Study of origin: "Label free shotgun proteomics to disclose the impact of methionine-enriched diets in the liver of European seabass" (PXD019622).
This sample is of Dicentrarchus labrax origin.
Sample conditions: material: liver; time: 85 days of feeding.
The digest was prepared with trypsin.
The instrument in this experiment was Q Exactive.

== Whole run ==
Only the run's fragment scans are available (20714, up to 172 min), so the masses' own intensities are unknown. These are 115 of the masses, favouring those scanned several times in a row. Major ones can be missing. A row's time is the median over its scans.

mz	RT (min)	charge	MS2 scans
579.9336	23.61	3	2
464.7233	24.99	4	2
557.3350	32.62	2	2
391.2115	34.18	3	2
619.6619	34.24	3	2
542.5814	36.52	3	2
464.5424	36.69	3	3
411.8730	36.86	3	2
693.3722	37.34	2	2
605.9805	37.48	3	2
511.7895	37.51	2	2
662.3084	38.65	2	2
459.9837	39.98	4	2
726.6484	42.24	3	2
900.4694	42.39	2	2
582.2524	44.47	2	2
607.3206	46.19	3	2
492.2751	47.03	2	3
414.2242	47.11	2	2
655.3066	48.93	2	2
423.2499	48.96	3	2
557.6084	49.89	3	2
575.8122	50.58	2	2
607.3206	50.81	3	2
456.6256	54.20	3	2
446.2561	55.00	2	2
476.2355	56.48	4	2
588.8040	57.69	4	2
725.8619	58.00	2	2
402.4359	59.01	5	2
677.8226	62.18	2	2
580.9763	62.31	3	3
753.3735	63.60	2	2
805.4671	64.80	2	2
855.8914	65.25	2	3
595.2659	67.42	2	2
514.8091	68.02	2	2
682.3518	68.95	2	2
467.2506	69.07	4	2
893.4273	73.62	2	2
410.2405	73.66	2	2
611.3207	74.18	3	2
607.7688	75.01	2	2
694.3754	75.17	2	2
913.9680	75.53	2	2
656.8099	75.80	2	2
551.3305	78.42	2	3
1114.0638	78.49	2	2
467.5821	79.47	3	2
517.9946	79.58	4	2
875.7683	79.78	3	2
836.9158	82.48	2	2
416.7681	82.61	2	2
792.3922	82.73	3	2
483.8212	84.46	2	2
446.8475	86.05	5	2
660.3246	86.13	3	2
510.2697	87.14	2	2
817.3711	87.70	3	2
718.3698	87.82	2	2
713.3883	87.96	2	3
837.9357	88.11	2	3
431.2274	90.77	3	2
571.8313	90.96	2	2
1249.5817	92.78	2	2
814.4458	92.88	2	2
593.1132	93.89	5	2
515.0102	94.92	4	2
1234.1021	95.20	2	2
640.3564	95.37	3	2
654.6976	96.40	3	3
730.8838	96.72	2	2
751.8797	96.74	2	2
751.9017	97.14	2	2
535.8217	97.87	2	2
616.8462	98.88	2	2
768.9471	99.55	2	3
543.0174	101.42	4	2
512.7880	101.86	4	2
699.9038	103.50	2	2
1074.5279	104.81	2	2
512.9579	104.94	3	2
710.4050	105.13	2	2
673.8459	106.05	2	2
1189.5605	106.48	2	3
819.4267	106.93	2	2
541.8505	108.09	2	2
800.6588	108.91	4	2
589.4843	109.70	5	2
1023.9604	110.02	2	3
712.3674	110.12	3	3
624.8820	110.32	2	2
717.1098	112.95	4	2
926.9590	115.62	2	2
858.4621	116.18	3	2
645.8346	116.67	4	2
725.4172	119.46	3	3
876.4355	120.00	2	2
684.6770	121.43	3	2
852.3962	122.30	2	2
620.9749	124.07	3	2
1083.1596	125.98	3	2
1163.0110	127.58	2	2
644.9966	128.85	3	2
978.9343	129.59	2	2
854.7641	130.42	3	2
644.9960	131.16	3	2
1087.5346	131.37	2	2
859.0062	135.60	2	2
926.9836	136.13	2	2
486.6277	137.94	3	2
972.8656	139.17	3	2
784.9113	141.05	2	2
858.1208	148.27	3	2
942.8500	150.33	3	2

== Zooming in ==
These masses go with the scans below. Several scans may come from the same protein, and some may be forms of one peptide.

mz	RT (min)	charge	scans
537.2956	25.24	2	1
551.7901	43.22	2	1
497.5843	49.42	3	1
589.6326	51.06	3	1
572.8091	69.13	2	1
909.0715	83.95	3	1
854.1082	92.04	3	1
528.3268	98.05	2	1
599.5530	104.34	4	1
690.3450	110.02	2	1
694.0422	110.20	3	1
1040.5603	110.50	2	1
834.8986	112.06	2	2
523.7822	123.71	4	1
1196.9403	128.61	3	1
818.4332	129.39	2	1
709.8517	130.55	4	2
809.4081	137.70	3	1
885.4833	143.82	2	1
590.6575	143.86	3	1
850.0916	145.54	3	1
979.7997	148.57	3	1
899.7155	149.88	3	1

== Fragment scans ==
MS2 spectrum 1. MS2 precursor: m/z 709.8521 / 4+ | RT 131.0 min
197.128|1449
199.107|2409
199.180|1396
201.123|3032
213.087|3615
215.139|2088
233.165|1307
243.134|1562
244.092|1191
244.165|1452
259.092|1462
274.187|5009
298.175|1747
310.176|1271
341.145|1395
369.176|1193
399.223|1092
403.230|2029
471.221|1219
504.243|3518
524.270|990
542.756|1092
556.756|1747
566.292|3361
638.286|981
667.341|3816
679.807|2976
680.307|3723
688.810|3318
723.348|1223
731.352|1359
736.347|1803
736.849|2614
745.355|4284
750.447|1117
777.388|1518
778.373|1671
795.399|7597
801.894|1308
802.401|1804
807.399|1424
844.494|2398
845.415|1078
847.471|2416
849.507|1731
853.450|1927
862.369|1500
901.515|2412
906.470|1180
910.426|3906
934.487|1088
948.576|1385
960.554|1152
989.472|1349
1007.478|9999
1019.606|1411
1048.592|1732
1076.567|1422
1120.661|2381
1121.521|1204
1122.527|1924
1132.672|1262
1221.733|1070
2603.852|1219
Peptide call: C[+57.0215]KDDELTHLYTLILNPDQTYEVR (confidence 99%)
From: Calreticulin (CALR, M9QRZ6)
Marked peaks:
1007.478: y8
795.399: y6
274.187: y2
745.355: b12++
910.426: y7
667.341: y5
680.307: b11-H2O++ 13C
213.087: internal PD
504.243: y8++
566.292: y4
688.810: b11++
679.807: b11-H2O++
736.849: b12-H2O++ 13C
215.139: internal LT
403.230: y3
802.401: b13++ 13C
736.347: b12-H2O++
556.756: b9++
778.373: y6-NH3
243.134: internal EL
777.388: y6-H2O
197.128: internal LT-H2O
341.145: internal PDQ
989.472: y8-H2O
801.894: b13++
1121.521: y9
244.092: internal DQ
638.286: b10++

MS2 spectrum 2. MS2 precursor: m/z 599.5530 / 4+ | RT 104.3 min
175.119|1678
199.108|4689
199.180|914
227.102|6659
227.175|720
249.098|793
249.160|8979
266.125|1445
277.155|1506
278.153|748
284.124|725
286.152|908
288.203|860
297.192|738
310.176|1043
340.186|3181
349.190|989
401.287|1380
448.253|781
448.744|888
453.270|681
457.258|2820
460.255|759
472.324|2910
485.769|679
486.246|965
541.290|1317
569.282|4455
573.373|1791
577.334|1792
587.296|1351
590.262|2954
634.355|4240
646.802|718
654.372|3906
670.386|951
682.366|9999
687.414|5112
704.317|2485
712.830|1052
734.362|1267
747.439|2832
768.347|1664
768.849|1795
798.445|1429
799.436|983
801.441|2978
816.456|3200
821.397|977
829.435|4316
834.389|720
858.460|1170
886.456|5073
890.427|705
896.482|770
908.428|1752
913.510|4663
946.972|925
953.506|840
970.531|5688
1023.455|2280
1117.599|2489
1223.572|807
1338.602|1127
Peptide call: YLPELLAEKDSLDSSFTHAMK (confidence 99%)
From: KH domain-containing, RNA-binding, signal transduction-associated protein 1 (khdrbs1b, A0A8C4HFW7)
Marked peaks:
249.160: a2
569.282: y5-H2O
340.186: internal LPE
1023.455: y9
908.428: y8
277.155: b2
587.296: y5
734.362: y6
1338.602: y12
349.190: y3
821.397: y7
486.246: y4
946.972: y17++
1223.572: y11
278.153: y2
890.427: y16++
453.270: internal LPEL

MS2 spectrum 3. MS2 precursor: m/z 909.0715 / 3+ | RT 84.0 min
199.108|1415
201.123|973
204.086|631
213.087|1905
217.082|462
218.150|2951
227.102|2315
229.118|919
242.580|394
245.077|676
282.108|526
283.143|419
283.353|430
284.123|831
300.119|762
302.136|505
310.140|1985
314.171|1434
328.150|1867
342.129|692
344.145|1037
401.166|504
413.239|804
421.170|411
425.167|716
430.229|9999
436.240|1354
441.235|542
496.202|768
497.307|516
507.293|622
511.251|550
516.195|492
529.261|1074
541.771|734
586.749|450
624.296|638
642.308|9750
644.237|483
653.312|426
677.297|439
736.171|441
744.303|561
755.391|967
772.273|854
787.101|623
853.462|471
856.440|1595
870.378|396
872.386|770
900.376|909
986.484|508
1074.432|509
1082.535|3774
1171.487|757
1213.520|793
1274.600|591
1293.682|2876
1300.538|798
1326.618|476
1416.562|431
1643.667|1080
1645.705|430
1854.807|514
Peptide call: IDDPSDTKPEDWDEPETIPDPDAK (confidence 99%)
From: Calreticulin (CALR, M9QRZ6)
Marked peaks:
430.229: y4
642.308: y6
1082.535: y10
218.150: y2
227.102: internal PE
310.140: internal PDP
213.087: internal DP
328.150: internal PET
856.440: y8
199.108: internal PE-CO
1643.667: b14
529.261: internal PSDTK
344.145: b3
201.123: a2
755.391: y7
229.118: b2
772.273: internal PEDWDE
284.123: internal PDA
1213.520: b11
496.202: internal PDPDA
300.119: internal DPS
541.771: y10++
425.167: internal PDPD
342.129: internal PED
245.077: internal ED
624.296: y6-H2O
744.303: b7
441.235: internal PETI
282.108: internal DPS-H2O
401.166: internal PSDT
217.082: internal DT
653.312: internal PETIPD

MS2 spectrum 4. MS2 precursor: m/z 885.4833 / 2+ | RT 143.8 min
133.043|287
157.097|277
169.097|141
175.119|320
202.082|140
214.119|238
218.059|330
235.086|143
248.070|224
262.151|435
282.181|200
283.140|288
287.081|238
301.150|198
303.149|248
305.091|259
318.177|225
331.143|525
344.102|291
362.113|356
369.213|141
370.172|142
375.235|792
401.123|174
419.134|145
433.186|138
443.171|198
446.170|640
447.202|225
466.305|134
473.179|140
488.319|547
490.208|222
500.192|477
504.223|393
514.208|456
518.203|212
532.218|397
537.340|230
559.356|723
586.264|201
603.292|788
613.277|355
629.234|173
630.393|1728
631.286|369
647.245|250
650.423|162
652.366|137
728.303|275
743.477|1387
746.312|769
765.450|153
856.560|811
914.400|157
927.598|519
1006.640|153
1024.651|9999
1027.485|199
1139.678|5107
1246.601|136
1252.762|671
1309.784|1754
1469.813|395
Peptide call: VGGSC[+57.0215]GIDPALIAAIISR (confidence 99%)
From: Lysozyme g (A0A8C4GYC0)
Marked peaks:
1024.651: y10
1139.678: y11
1309.784: y13
630.393: y6
743.477: y7
856.560: y8
375.235: y3
603.292: a7
746.312: b8
559.356: y5
1252.762: y12
446.170: internal C[+57.0215]GID
488.319: y4
331.143: internal C[+57.0215]GI
927.598: y9
500.192: b6-H2O
262.151: y2
1469.813: y14
631.286: b7
362.113: internal GGSC[+57.0215]
613.277: b7-H2O
218.059: internal C[+57.0215]G
175.119: y1
283.140: b4-H2O
133.043: immonium C(cam)
157.097: b2
728.303: b8-H2O
305.091: internal GSC[+57.0215]
287.081: internal GSC[+57.0215]-H2O
214.119: b3
537.340: internal PALIAA
248.070: internal SC[+57.0215]
490.208: a6
518.203: b6
282.181: internal PAL
1027.485: b11
443.171: b5-H2O
301.150: b4
914.400: b10
1006.640: y10-H2O
169.097: internal PA
202.082: internal GGS
466.305: internal PALIA

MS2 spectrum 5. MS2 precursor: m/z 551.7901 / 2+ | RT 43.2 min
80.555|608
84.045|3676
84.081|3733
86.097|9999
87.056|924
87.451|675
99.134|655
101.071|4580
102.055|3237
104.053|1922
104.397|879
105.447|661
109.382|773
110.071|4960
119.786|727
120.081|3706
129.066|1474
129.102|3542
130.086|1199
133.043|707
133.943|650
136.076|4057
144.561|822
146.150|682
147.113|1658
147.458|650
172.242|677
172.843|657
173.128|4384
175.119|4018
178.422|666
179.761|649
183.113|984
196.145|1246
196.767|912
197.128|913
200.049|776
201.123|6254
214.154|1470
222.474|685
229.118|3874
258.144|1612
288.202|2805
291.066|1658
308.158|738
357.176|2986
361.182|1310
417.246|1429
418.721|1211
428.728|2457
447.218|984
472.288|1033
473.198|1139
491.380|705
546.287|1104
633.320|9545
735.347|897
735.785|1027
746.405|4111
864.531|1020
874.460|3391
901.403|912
Peptide call: VEQISEELR (confidence 99%)
From: Endoplasmic reticulum lectin (A0A8C4DPX9)
Marked peaks:
86.097: immonium L/I
633.320: y5
201.123: a2
101.071: immonium Q
746.405: y6
175.119: y1
229.118: b2
84.045: immonium E-H2O
874.460: y7
102.055: immonium E
357.176: b3
288.202: y2
428.728: y7-H2O++
417.246: y3
546.287: y4
308.158: y5-H2O++

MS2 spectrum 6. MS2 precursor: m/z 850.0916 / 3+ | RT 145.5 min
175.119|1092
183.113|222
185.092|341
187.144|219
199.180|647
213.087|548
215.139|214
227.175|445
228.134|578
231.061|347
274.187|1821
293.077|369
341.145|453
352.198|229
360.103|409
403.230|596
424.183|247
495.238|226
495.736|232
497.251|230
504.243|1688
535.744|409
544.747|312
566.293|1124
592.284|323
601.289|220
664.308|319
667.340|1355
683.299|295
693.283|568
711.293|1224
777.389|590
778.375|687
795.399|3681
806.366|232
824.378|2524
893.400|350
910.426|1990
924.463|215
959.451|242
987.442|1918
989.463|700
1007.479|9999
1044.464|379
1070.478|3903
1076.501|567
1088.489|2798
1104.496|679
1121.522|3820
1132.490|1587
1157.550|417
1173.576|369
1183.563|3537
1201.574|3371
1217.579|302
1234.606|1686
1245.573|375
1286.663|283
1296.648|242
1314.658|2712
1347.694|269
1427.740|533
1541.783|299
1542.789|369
Compared with scan 1, the neutral mass is about 288.13 Da lighter. Recurring here: scan 1's y3, y4, y5, y6, y7, y8, y8++ and y9. Shifted by that mass, divided by the ion's charge: that scan's b11++ to 544.747 (b9++ here), b12++ to 601.289 (b10++ here).
Peptide call: DDELTHLYTLILNPDQTYEVR (confidence 99%)
From: Calreticulin (CALR, M9QRZ6)
Marked peaks:
1007.479: y8
1070.478: b9-H2O
1121.522: y9
795.399: y6
1183.563: b10-H2O
1201.574: b10
1088.489: b9
1314.658: b11
824.378: b7
910.426: y7
987.442: b8
274.187: y2
504.243: y8++
1234.606: y10
667.340: y5
711.293: b6
566.293: y4
175.119: y1
989.463: y8-H2O
778.375: y6-NH3
1104.496: y9-NH3
199.180: internal LI-CO
403.230: y3
777.389: y6-H2O
228.134: internal LN
693.283: b6-H2O
213.087: internal PD
1427.740: b12
341.145: internal PDQ
227.175: internal LI
360.103: b3
535.744: b9-H2O++
1173.576: a10
1542.789: b13 13C
893.400: y7-NH3
231.061: b2
185.092: internal PD-CO
592.284: b10-H2O++
544.747: b9++
1217.579: y10-NH3
1541.783: b13
683.299: a6
1286.663: a11
1347.694: y11
959.451: a8
1296.648: b11-H2O
806.366: b7-H2O
495.736: y8-H2O++ 13C
352.198: internal LTH
495.238: y8-H2O++
601.289: b10++
187.144: internal LT-CO
215.139: internal LT

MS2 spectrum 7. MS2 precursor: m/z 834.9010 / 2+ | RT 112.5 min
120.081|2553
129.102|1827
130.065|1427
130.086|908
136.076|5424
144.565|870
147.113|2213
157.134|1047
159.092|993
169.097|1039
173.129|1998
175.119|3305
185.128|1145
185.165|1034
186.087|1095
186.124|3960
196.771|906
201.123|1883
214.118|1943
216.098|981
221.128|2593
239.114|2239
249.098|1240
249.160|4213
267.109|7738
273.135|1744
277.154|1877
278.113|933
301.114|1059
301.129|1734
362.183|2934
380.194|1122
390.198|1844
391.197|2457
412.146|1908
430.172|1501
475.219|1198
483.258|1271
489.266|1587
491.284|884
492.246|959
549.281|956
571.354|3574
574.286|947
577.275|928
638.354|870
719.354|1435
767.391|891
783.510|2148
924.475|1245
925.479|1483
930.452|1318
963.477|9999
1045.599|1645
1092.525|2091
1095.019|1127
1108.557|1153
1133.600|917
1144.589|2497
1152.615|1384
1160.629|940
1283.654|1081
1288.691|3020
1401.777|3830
Peptide call: LYNWEPFTEVGADK (confidence 99%)
From: PLAC domain-containing protein (A0A8C4E9K7)
Marked peaks:
963.477: y9
136.076: immonium Y
249.160: a2
120.081: immonium F
391.197: b3
147.113: y1
1092.525: y10
277.154: b2
390.198: y4
129.102: y1-H2O
489.266: y5
430.172: internal NWE
719.354: y7
475.219: internal EPFT
159.092: immonium W
549.281: a4
574.286: internal PFTEV
577.275: b4
130.086: y1-NH3

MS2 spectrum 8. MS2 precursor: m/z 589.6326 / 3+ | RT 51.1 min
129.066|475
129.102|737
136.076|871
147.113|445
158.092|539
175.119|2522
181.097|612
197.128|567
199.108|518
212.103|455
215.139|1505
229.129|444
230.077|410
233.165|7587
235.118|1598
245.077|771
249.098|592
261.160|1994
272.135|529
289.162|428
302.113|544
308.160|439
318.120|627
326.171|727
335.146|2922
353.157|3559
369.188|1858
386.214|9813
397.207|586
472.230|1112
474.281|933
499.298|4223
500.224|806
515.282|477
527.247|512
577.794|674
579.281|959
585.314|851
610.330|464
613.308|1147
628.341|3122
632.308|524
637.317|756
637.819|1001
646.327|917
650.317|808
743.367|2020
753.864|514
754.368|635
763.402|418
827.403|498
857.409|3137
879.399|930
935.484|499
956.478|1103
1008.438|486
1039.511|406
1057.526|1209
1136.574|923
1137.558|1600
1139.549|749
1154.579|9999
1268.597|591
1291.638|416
Peptide call: LFSQHPTVNDELPNR (confidence 99%)
From: Flavin-containing monooxygenase (A0A8C4GFU2)
Marked peaks:
1154.579: y10
386.214: y3
233.165: a2
499.298: y4
353.157: internal SQH
857.409: y7
628.341: y5
335.146: internal SQH-H2O
175.119: y1
743.367: y6
261.160: b2
369.188: y3-NH3
1137.558: y10-NH3
235.118: internal HP
1057.526: y9
613.308: b5
956.478: y8
637.819: y11-H2O++ 13C
1136.574: y10-H2O
646.327: y11++
585.314: a5
500.224: internal FSQH
245.077: internal DE
637.317: y11-H2O++
1139.549: b10
577.794: y10++
754.368: y13++ 13C
181.097: internal PT-H2O
1268.597: b11
397.207: b7-H2O++
158.092: y1-NH3
272.135: y2-NH3
199.108: internal PT
753.864: y13++
527.247: internal PTVND
827.403: y14++
610.330: y5-H2O
212.103: internal PN
289.162: y2
1291.638: y11
230.077: internal ND
1039.511: y9-H2O

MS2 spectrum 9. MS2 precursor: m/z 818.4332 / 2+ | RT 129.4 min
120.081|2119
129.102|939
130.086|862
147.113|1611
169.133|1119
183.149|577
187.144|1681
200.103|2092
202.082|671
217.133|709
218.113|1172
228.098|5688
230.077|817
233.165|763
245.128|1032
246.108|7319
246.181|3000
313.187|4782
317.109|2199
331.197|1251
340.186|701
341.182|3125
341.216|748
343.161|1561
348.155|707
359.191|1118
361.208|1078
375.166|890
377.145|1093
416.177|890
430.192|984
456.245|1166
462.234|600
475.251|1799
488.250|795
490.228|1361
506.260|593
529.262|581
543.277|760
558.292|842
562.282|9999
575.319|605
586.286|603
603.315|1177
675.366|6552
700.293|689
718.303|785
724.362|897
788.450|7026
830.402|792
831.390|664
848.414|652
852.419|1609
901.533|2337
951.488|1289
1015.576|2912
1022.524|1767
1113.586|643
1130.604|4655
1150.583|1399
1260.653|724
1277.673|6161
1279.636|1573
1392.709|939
Peptide call: SGTIFDNLLISNDVK (confidence 99%)
From: Calreticulin (CALR, M9QRZ6)
Marked peaks:
562.282: y5
246.108: b3
788.450: y7
675.366: y6
1277.673: y11
228.098: b3-H2O
1130.604: y10
341.182: b4-H2O
246.181: y2
1015.576: y9
901.533: y8
317.109: internal SND
120.081: immonium F
475.251: y4
147.113: y1
343.161: internal DNL
490.228: internal IFDN
331.197: a4
218.113: a3
456.245: internal DNLL
359.191: b4
377.145: internal FDN
361.208: y3
430.192: internal ISND
129.102: y1-H2O
416.177: internal SNDV
130.086: y1-NH3
230.077: internal DN
488.250: b5-H2O
830.402: b8-H2O
718.303: b7-NH3
341.216: internal NLL
1260.653: y11-NH3
202.082: internal SN
831.390: b8-NH3
848.414: b8
1113.586: y10-NH3
506.260: b5

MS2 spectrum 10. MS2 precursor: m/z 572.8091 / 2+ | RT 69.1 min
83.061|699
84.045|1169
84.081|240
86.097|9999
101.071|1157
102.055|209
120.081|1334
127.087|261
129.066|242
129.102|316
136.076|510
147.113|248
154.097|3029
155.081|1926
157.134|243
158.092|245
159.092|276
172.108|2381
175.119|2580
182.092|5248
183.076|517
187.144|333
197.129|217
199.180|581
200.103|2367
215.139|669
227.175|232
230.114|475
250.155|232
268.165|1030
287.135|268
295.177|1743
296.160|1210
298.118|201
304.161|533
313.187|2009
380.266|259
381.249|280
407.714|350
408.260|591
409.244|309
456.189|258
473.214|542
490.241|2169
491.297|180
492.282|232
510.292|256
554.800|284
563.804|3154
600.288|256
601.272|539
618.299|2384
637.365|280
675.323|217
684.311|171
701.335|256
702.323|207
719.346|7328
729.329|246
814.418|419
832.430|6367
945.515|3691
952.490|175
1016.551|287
Peptide call: QAILTQWER (confidence 99%)
From: Flavin-containing monooxygenase (A0A8C4GFU2)
Marked peaks:
86.097: immonium L/I
719.346: y5
832.430: y6
182.092: b2-H2O
945.515: y7
563.804: precursor-H2O++
175.119: y1
618.299: y4
172.108: a2
200.103: b2
490.241: y3
313.187: b3
295.177: b3-H2O
296.160: b3-NH3
84.045: immonium E-H2O
101.071: a1
215.139: internal LT
408.260: b4-H2O
199.180: internal IL-CO
473.214: y3-NH3
601.272: y4-NH3
304.161: y2
183.076: b2-NH3
230.114: internal TQ
814.418: y6-H2O
407.714: y6-H2O++
187.144: internal LT-CO
409.244: b4-NH3
1016.551: y8
637.365: b6-H2O
159.092: immonium W
287.135: y2-NH3
510.292: b5-NH3
701.335: y5-H2O
600.288: y4-H2O
158.092: y1-NH3
227.175: internal IL
197.129: internal LT-H2O
102.055: immonium E
702.323: y5-NH3
952.490: b8-H2O

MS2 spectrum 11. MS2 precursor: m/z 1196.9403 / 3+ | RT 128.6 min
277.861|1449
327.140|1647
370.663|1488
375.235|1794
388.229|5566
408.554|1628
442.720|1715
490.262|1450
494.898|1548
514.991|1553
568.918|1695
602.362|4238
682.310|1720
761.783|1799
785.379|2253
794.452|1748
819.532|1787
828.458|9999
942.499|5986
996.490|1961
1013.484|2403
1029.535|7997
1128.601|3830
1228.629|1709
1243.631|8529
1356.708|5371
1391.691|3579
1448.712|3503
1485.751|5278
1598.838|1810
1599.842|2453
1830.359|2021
Peptide call: LFSKPQNLNDAYGPPSNFLEIDVSNPETIGVGR (confidence 90%)
From: Sorting nexin-3 (snx3, A0A8C4HRL8)
Marked peaks:
828.458: y8
1243.631: y12
1029.535: y10
942.499: y9
388.229: y4
1356.708: y13
1485.751: y14
602.362: y6
1128.601: y11
1391.691: b12
1448.712: b13
1599.842: y15 13C
1598.838: y15
682.310: internal PQNLND
1228.629: b11

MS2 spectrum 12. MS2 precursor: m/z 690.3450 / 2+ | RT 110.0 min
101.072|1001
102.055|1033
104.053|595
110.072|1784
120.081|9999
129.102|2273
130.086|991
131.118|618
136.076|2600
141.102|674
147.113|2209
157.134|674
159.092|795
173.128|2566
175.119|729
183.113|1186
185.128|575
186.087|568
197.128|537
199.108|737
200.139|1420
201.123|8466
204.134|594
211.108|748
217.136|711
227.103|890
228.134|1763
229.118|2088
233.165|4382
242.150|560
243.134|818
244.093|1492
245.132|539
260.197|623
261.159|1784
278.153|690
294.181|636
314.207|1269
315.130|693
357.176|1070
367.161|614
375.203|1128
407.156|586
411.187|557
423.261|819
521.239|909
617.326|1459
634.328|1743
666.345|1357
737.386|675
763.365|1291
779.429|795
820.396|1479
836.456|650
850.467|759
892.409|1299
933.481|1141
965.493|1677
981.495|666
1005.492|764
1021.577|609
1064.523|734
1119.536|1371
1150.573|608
Peptide call: FLNLEELNEMK (confidence 99%)
From: Endoplasmic reticulum lectin (A0A8C4DPX9)
Marked peaks:
120.081: immonium F
233.165: a2
129.102: y1-H2O
147.113: y1
261.159: b2
634.328: y5
617.326: b5
1119.536: y9
892.409: y7
763.365: y6
375.203: b3
357.176: internal NLE
102.055: immonium E
130.086: y1-NH3
521.239: y4
1005.492: y8
278.153: y2
104.053: immonium M
Likely co-fragmented peptide: DLGQDALNEYLK, charge 2, m/z 689.85; its peaks: b2 229.118, y2 260.197, y3 423.261, y5 666.345, y6 779.429, y7 850.467, y8 965.493, y10 1150.573

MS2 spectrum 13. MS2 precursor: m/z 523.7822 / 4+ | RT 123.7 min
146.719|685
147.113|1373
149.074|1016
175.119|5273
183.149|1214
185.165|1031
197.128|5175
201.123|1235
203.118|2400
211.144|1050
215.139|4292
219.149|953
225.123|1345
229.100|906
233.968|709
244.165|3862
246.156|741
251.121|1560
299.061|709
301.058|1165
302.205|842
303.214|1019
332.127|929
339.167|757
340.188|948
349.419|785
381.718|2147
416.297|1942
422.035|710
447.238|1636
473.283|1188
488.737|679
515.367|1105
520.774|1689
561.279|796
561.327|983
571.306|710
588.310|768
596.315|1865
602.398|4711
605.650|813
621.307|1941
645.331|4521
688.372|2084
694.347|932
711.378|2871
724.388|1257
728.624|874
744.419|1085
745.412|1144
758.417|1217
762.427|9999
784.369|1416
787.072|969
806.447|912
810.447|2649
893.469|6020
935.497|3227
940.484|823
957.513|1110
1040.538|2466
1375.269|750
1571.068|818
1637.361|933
Peptide call: ELNTRPLEVFMC[+57.0215]SVLKR (confidence 99%)
From: small monomeric GTPase (sar1b, A0A8P4GLV9)
Marked peaks:
762.427: y6
893.469: y7
175.119: y1
602.398: y5
215.139: a2
935.497: b8-H2O
711.378: b6
1040.538: y8
381.718: y6++
416.297: y3
596.315: b5-H2O
520.774: y8++
447.238: y7++
225.123: b2-H2O
183.149: internal PL-CO
515.367: y4
744.419: y6-H2O
211.144: internal PL
303.214: y2
340.188: internal PLE
694.347: b6-NH3
806.447: b7-H2O
339.167: b3-H2O

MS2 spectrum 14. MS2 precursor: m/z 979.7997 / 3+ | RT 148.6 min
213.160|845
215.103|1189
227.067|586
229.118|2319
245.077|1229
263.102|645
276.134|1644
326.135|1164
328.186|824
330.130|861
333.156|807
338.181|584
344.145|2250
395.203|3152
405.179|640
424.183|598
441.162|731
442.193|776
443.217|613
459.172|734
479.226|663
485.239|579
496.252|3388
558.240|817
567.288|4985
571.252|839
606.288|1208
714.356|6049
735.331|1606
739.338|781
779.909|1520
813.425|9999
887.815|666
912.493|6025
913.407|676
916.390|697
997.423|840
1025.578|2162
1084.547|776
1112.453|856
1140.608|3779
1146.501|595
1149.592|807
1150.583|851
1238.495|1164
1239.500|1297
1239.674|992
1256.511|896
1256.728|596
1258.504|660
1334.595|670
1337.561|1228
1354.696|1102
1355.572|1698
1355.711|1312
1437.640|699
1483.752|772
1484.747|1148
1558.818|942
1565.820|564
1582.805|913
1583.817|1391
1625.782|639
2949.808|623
Peptide call: FQGSSVEFDDGSVVEDVDLVVFATGYR (confidence 99%)
From: Flavin-containing monooxygenase (A0A8C4GFU2)
Marked peaks:
813.425: y7
714.356: y6
912.493: y8
567.288: y5
1140.608: y10
496.252: y4
395.203: y3
229.118: internal VE
344.145: internal VED
1025.578: y9
1355.572: b13
276.134: b2
735.331: b7
1583.817: y14 13C
1355.711: y12 13C
1239.500: b12-H2O 13C
245.077: internal ED
1337.561: b13-H2O
606.288: b6
215.103: internal DV
326.135: internal VED-H2O
1238.495: b12-H2O
1484.747: y13 13C
1354.696: y12
1239.674: y11
1582.805: y14
1256.511: b12
330.130: internal DVD
1112.453: b10
213.160: internal LV
997.423: b9
328.186: internal VVE
333.156: b3
1483.752: y13
459.172: internal EDVD
479.226: y4-NH3
263.102: internal FD
443.217: internal VVED
227.067: internal ED-H2O
338.181: y2

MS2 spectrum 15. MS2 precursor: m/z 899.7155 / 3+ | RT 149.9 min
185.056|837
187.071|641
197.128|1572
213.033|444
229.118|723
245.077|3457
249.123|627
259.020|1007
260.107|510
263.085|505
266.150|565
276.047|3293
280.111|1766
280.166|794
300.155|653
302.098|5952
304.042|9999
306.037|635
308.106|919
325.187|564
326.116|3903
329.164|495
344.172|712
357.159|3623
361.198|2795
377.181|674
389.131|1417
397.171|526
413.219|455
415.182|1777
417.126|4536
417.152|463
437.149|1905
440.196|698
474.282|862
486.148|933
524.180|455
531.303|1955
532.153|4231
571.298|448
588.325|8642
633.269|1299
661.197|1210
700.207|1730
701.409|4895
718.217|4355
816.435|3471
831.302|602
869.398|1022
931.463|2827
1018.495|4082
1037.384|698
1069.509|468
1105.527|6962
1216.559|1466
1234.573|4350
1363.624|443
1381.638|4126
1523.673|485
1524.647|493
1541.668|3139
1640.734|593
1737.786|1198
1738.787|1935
Peptide call: C[+39.9949]C[+57.0215]LDEGLEPVC[+57.0215]FESSDDIGGLWR (confidence 90%)
From: Flavin-containing monooxygenase (A0A8C4GFU2)
Marked peaks:
304.042: b2
588.325: y5
1105.527: y10
302.098: internal DEG
701.409: y6
417.126: b3
718.217: b6
1234.573: y11
532.153: b4
1381.638: y12
1018.495: y9
357.159: internal PVC[+57.0215]
816.435: y7
245.077: internal DE
276.047: a2
1541.668: y13
931.463: y8
361.198: y2
531.303: y4
1738.787: y15 13C
437.149: internal C[+57.0215]FE
415.182: internal LDEG
280.111: internal C[+57.0215]F-CO
700.207: b6-H2O
197.128: internal PV
1216.559: y11-H2O
389.131: a3
633.269: internal PVC[+57.0215]FE
661.197: b5
1737.786: y15
869.398: y15++
308.106: internal C[+57.0215]F
474.282: y3
229.118: internal LD
344.172: y2-NH3
300.155: internal EGL
187.071: internal EG
831.302: b7
1640.734: y14
260.107: internal VC[+57.0215]
1524.647: y13-NH3
524.180: internal C[+57.0215]FES
571.298: y5-NH3
1363.624: y12-H2O

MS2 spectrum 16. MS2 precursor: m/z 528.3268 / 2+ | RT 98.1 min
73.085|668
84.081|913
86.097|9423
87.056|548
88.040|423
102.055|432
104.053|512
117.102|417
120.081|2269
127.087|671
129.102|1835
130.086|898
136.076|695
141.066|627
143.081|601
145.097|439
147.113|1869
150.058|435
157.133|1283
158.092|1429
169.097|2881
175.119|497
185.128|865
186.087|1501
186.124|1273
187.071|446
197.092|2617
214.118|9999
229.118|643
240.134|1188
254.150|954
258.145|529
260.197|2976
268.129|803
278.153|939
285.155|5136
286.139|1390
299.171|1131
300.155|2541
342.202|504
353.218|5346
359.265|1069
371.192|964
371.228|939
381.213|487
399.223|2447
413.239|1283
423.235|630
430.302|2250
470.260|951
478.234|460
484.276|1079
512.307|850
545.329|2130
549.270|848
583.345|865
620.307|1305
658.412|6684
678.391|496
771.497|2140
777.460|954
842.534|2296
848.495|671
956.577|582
Peptide call: AEVVLGNIIK (confidence 70%)
From: Voltage-gated potassium channel subunit beta-1 (kcnab2a, A0A8P4KAZ2), if the peptide is right
Marked peaks:
86.097: immonium L/I
285.155: internal LGN
260.197: y2
300.155: b3
399.223: b4
147.113: y1
129.102: y1-H2O
371.228: a4
84.081: immonium K-NH3
130.086: y1-NH3
512.307: b5
87.056: immonium N
381.213: b4-H2O
102.055: immonium E
Likely co-fragmented peptide: VPRPVLDALAAAEMK, charge 3, m/z 527.63; its peaks: y2 278.153, y4 478.234, y5 549.270, y6 620.307, b7 777.460, b8 848.495

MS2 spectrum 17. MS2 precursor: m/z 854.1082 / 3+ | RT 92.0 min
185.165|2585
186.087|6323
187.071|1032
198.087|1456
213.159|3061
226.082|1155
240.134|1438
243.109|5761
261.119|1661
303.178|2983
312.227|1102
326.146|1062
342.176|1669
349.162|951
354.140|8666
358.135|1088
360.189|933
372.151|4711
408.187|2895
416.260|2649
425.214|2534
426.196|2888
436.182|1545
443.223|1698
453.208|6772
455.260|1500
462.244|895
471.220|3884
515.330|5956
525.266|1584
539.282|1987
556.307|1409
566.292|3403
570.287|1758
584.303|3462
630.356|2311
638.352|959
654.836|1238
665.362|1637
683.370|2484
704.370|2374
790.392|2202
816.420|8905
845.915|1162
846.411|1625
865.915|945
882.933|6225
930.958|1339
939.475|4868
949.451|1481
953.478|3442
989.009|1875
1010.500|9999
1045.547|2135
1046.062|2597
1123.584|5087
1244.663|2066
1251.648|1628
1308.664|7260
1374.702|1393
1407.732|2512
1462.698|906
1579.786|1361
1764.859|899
Peptide call: EGGQVLVLGQGDVGQLGHGEDVIQR (confidence 99%)
From: Regulator of chromosome condensation 1 (A0A8C4HCI0)
Marked peaks:
1010.500: y9
816.420: y7
354.140: b4-H2O
1308.664: y12
453.208: b5-H2O
186.087: internal GQ
882.933: y17++
515.330: y4
243.109: internal GGQ
1123.584: y10
939.475: y18++
372.151: b4
471.220: b5
584.303: b6
953.478: y8
566.292: b6-H2O
213.159: internal VL
303.178: y2
416.260: y3
185.165: internal VL-CO
1407.732: y13
683.370: b7
704.370: y13++
630.356: y5
790.392: y15++
1045.547: y20++
989.009: y19++
443.223: a5
342.176: internal GGQV
665.362: b7-H2O
1251.648: y11
846.411: y16-NH3++ 13C
556.307: a6
1579.786: y15
930.958: y18-NH3++
654.836: y12++
845.915: y16-NH3++
226.082: b3-H2O
312.227: internal VLV
358.135: internal GQGD
187.071: b2
1764.859: y17

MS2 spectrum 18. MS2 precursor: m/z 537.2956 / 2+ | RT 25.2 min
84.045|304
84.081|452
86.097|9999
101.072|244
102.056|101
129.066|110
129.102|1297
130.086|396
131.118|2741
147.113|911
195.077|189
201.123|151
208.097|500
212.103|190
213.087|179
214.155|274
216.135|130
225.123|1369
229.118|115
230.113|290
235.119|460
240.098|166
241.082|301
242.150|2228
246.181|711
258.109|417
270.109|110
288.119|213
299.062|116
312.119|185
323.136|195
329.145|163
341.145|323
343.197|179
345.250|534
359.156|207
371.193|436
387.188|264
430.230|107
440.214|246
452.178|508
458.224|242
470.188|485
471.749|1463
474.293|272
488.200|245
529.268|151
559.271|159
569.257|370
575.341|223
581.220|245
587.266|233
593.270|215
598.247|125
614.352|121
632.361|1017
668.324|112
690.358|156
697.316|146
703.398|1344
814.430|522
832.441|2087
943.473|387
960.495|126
Peptide call: QLEAALSDVK (confidence 75%); LQEAALSDVK (confidence 25%)
From: Outer dense fiber protein 2-like (LOC127364658, A0A8C4HIR1), if the peptide is right
Marked peaks under the best match:
86.097: immonium L/I
242.150: b2
832.441: y8
225.123: b2-NH3
703.398: y7
129.102: y1-H2O
632.361: y6
147.113: y1
246.181: y2
814.430: y8-H2O
84.081: immonium K-NH3
371.193: b3
130.086: y1-NH3
84.045: immonium E-H2O
214.155: a2
387.188: internal ALSD
101.072: a1
343.197: a3
201.123: internal LS
614.352: y6-H2O
430.230: y4-H2O
102.056: immonium E

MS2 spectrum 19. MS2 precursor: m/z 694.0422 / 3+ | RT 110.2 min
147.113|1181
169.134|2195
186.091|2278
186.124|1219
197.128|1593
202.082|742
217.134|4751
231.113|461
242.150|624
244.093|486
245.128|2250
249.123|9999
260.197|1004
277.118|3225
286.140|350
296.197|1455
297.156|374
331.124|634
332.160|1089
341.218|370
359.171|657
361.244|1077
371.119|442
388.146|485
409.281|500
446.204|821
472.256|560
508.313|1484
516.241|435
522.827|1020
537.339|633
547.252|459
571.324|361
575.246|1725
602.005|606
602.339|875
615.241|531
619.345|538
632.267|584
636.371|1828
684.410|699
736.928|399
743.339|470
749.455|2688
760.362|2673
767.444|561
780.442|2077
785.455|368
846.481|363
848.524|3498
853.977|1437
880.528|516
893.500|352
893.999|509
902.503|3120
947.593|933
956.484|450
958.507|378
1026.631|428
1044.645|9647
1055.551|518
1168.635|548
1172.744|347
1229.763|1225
Peptide call: FEPFSNEGKPVVIQFTIK (confidence 99%)
From: Calreticulin (CALR, M9QRZ6)
Marked peaks:
249.123: a2
1044.645: y9
217.134: internal PF-CO
848.524: y7
277.118: b2
902.503: y16++
749.455: y6
245.128: internal PF
169.134: internal PV-CO
780.442: y14++
636.371: y5
575.246: internal PFSNE
197.128: internal PV
508.313: y4
296.197: internal PVV
853.977: y15++
1229.763: y11
186.124: internal GK
147.113: y1
332.160: internal PFS
361.244: y3
522.827: y9++
260.197: y2
947.593: y8
602.339: y16+++ 13C
446.204: internal PFSN
202.082: internal SN
684.410: internal PVVIQF
331.124: internal SNE
537.339: internal PVVIQ
242.150: internal IQ
602.005: y16+++
632.267: internal PFSNEG
619.345: y5-NH3
893.999: y16-H2O++ 13C
409.281: internal PVVI
244.093: internal NE
388.146: internal SNEG
1026.631: y9-H2O
736.928: y13++
958.507: b17-H2O++
341.218: internal VIQ
893.500: y16-H2O++
1172.744: y10

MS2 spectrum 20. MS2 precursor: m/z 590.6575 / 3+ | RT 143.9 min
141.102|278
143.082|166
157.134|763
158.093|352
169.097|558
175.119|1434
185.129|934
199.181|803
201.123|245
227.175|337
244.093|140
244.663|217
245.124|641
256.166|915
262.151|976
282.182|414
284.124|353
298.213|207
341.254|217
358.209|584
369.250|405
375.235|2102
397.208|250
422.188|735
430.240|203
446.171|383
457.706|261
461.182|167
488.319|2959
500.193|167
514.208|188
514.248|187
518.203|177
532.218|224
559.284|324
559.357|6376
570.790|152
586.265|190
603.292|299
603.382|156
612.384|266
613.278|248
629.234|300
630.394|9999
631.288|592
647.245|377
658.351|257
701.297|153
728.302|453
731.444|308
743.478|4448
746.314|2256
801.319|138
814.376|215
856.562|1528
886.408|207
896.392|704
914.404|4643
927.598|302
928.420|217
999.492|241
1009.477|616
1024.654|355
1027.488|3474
The same neutral mass as scan 4, in a different charge state and at about the same time. Shared peaks include that scan's y3, y4, y5, y6, y7, y8, y9 and y10.
Peptide call: VGGSC[+57.0215]GIDPALIAAIISR (confidence 99%)
From: Lysozyme g (A0A8C4GYC0)
Marked peaks:
630.394: y6
559.357: y5
914.404: b10
743.478: y7
1027.488: b11
488.319: y4
746.314: b8
375.235: y3
856.562: y8
175.119: y1
262.151: y2
185.129: internal AL
256.166: internal IAA
199.181: internal LI-CO
157.134: internal AL-CO
896.392: b10-H2O
245.124: y2-NH3
1009.477: b11-H2O
631.288: b7
358.209: y3-NH3
169.097: internal PA
728.302: b8-H2O
282.182: internal PAL
369.250: internal ALIA
446.171: internal C[+57.0215]GID
1024.654: y10
284.124: internal DPA
158.093: y1-NH3
227.175: internal LI
927.598: y9
603.292: a7
141.102: internal PA-CO
612.384: y6-H2O
397.208: internal IDPA
613.278: b7-H2O
201.123: internal IS
999.492: a11
244.663: y4++
886.408: a10
298.213: internal ALI
518.203: b6
461.182: b5
500.193: b6-H2O
143.082: internal AA

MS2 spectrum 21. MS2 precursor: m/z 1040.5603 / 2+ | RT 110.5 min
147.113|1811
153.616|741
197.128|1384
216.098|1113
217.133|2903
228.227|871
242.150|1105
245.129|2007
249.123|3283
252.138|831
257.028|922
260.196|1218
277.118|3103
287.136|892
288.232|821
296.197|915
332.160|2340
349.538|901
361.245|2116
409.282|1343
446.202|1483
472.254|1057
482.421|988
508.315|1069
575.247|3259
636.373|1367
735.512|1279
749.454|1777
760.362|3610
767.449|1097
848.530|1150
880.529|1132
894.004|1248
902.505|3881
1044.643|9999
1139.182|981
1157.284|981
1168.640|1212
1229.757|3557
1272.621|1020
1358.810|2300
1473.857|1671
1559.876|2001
The same neutral mass as scan 19, in a different charge state and at about the same time. Shared peaks include scan 19's y3, y4, y5, y6, y7, y9, y11 and y16++.
Peptide call: FEPFSNEGKPVVIQFTIK (confidence 99%)
From: Calreticulin (CALR, M9QRZ6)
Marked peaks:
1044.643: y9
902.505: y16++
1229.757: y11
249.123: a2
575.247: internal PFSNE
277.118: b2
217.133: internal PF-CO
332.160: internal PFS
1358.810: y12
361.245: y3
245.129: internal PF
1559.876: y14
147.113: y1
749.454: y6
446.202: internal PFSN
197.128: internal PV
636.373: y5
409.282: internal PVVI
894.004: y16-NH3++
260.196: y2
848.530: y7
242.150: internal IQ
508.315: y4
296.197: internal PVV

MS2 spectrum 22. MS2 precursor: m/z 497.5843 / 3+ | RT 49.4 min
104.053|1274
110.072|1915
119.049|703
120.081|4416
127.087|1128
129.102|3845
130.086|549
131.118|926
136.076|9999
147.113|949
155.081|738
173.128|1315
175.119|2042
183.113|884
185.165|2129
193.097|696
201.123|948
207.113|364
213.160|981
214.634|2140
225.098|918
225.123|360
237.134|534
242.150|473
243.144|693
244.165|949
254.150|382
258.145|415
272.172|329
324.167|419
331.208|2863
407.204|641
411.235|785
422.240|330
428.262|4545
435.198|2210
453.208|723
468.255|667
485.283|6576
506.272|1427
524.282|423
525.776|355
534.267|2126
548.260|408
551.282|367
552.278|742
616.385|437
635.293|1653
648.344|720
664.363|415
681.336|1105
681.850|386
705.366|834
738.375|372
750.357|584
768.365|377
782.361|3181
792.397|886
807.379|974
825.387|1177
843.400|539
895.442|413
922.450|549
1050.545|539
Peptide call: EVSHVFSGYGPGVR (confidence 99%)
From: F-box only protein 50 (nccrp1, A0A8P4KRH4)
Marked peaks:
136.076: immonium Y
485.283: y5
428.262: y4
120.081: immonium F
331.208: y3
435.198: b4-H2O
214.634: y4++
534.267: b5-H2O
175.119: y1
110.072: immonium H
825.387: b8-H2O
127.087: internal GP-CO
681.336: b6-H2O
201.123: a2
225.098: internal SH
792.397: y8
705.366: y7
411.235: y4-NH3
552.278: b5
155.081: internal GP
453.208: b4
648.344: y6
243.144: y5++
468.255: y5-NH3
843.400: b8
237.134: internal HV
524.282: a5
324.167: internal VSH
254.150: internal PGV
768.365: b7-H2O

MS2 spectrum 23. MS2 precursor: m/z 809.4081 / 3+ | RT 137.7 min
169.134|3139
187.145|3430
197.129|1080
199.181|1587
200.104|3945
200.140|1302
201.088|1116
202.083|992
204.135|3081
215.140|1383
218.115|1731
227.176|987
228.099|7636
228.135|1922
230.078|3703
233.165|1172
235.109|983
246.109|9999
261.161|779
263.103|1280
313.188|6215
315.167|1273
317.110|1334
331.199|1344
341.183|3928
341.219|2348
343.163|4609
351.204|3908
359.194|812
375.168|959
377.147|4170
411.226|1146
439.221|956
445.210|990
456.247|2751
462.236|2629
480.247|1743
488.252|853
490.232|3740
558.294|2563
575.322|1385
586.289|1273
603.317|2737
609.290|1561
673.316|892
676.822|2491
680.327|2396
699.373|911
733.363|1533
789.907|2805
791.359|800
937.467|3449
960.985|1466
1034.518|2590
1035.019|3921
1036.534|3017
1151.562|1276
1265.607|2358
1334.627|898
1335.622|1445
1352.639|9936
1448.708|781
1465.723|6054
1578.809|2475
Compared with scan 9, this peptide measures about 790.35 Da heavier. The peaks in common include that scan's b3 and b4. Moved by the same mass: scan 9's y1 to 937.467 (y8 here), y2 to 1036.534 (y9 here), y3 to 1151.562 (y10 here), y4 to 1265.607 (y11 here), y5 to 1352.639 (y12 here).
Peptide call: SGTIFDNLLISNDVKEAEEFGK (confidence 99%)
From: Calreticulin (CALR, M9QRZ6)
Marked peaks:
246.109: b3
1352.639: y12
228.099: b3-H2O
1465.723: y13
343.163: internal DNL
377.147: internal FDN
341.183: b4-H2O
1035.019: y18++ 13C
351.204: y3
490.232: internal IFDN
230.078: internal DN
937.467: y8
187.145: internal TI-CO
204.135: y2
1036.534: y9
789.907: y14++
456.247: internal DNLL
462.236: y4-H2O
1034.518: y18++
676.822: y12++
1578.809: y14
680.327: y6
1265.607: y11
341.219: internal NLL
228.135: internal NL
480.247: y4
218.115: a3
199.181: internal LL-CO
609.290: y5
733.363: y13++
960.985: y17++
1335.622: y12-NH3
215.140: internal TI
331.199: a4
317.110: internal SND
200.140: internal NL-CO
263.103: internal FD
1151.562: y10
315.167: internal ISN
233.165: internal IF-CO
201.088: internal EA
197.129: internal TI-H2O
202.083: internal SN
227.176: internal LL
235.109: internal FD-CO
1334.627: y12-H2O
488.252: b5-H2O
359.194: b4
791.359: y7-H2O
1448.708: y13-NH3
261.161: internal IF

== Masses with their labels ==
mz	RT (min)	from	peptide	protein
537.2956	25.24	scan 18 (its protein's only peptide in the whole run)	QLEAALSDVK (uncertain)	Outer dense fiber protein 2-like (A0A8C4HIR1), if the peptide is right (rests on one peptide)
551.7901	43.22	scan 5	VEQISEELR	Endoplasmic reticulum lectin (A0A8C4DPX9)
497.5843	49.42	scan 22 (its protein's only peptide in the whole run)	EVSHVFSGYGPGVR	nccrp1 (rests on one peptide)
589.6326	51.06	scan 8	LFSQHPTVNDELPNR	Flavin-containing monooxygenase (A0A8C4GFU2)
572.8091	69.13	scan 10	QAILTQWER	Flavin-containing monooxygenase (A0A8C4GFU2)
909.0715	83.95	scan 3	IDDPSDTKPEDWDEPETIPDPDAK	CALR
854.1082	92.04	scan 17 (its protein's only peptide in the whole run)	EGGQVLVLGQGDVGQLGHGEDVIQR	Regulator of chromosome condensation 1 (A0A8C4HCI0) (rests on one peptide)
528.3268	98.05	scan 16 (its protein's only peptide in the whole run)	AEVVLGNIIK (uncertain)	kcnab2a, if the peptide is right (rests on one peptide)
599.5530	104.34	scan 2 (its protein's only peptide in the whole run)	YLPELLAEKDSLDSSFTHAMK	khdrbs1b (rests on one peptide)
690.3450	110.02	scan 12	FLNLEELNEMK	Endoplasmic reticulum lectin (A0A8C4DPX9)
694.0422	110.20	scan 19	FEPFSNEGKPVVIQFTIK	CALR
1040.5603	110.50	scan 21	FEPFSNEGKPVVIQFTIK	CALR
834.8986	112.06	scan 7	LYNWEPFTEVGADK	PLAC domain-containing protein (A0A8C4E9K7)
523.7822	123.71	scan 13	ELNTRPLEVFMC[+57.0215]SVLKR	sar1b
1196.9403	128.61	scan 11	LFSKPQNLNDAYGPPSNFLEIDVSNPETIGVGR	snx3
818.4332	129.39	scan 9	SGTIFDNLLISNDVK	CALR
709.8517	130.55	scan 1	C[+57.0215]KDDELTHLYTLILNPDQTYEVR	CALR
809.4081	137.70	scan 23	SGTIFDNLLISNDVKEAEEFGK	CALR
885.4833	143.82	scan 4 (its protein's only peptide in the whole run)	VGGSC[+57.0215]GIDPALIAAIISR	Lysozyme g (A0A8C4GYC0) (rests on one peptide)
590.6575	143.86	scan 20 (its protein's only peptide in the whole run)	VGGSC[+57.0215]GIDPALIAAIISR	Lysozyme g (A0A8C4GYC0) (rests on one peptide)
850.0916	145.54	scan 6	DDELTHLYTLILNPDQTYEVR	CALR
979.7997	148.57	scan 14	FQGSSVEFDDGSVVEDVDLVVFATGYR	Flavin-containing monooxygenase (A0A8C4GFU2)
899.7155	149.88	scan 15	C[+39.9949]C[+57.0215]LDEGLEPVC[+57.0215]FESSDDIGGLWR	Flavin-containing monooxygenase (A0A8C4GFU2)

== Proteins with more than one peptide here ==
- Scans 1, 3, 6, 9, 19, 21 and 23: 6 peptides of Calreticulin (CALR, M9QRZ6). These scans cover residues 82-99, 164-186, 226-249 and 324-345 of its 426 residues.
- Scans 5 and 12: 2 peptides of Endoplasmic reticulum lectin (A0A8C4DPX9). These scans cover residues 61-71 and 300-308 of its 707 residues.
- Scans 8, 10, 14 and 15: 4 peptides of Flavin-containing monooxygenase (A0A8C4GFU2). These scans cover residues 28-50, 285-299, 314-340 and 494-502 of its 556 residues.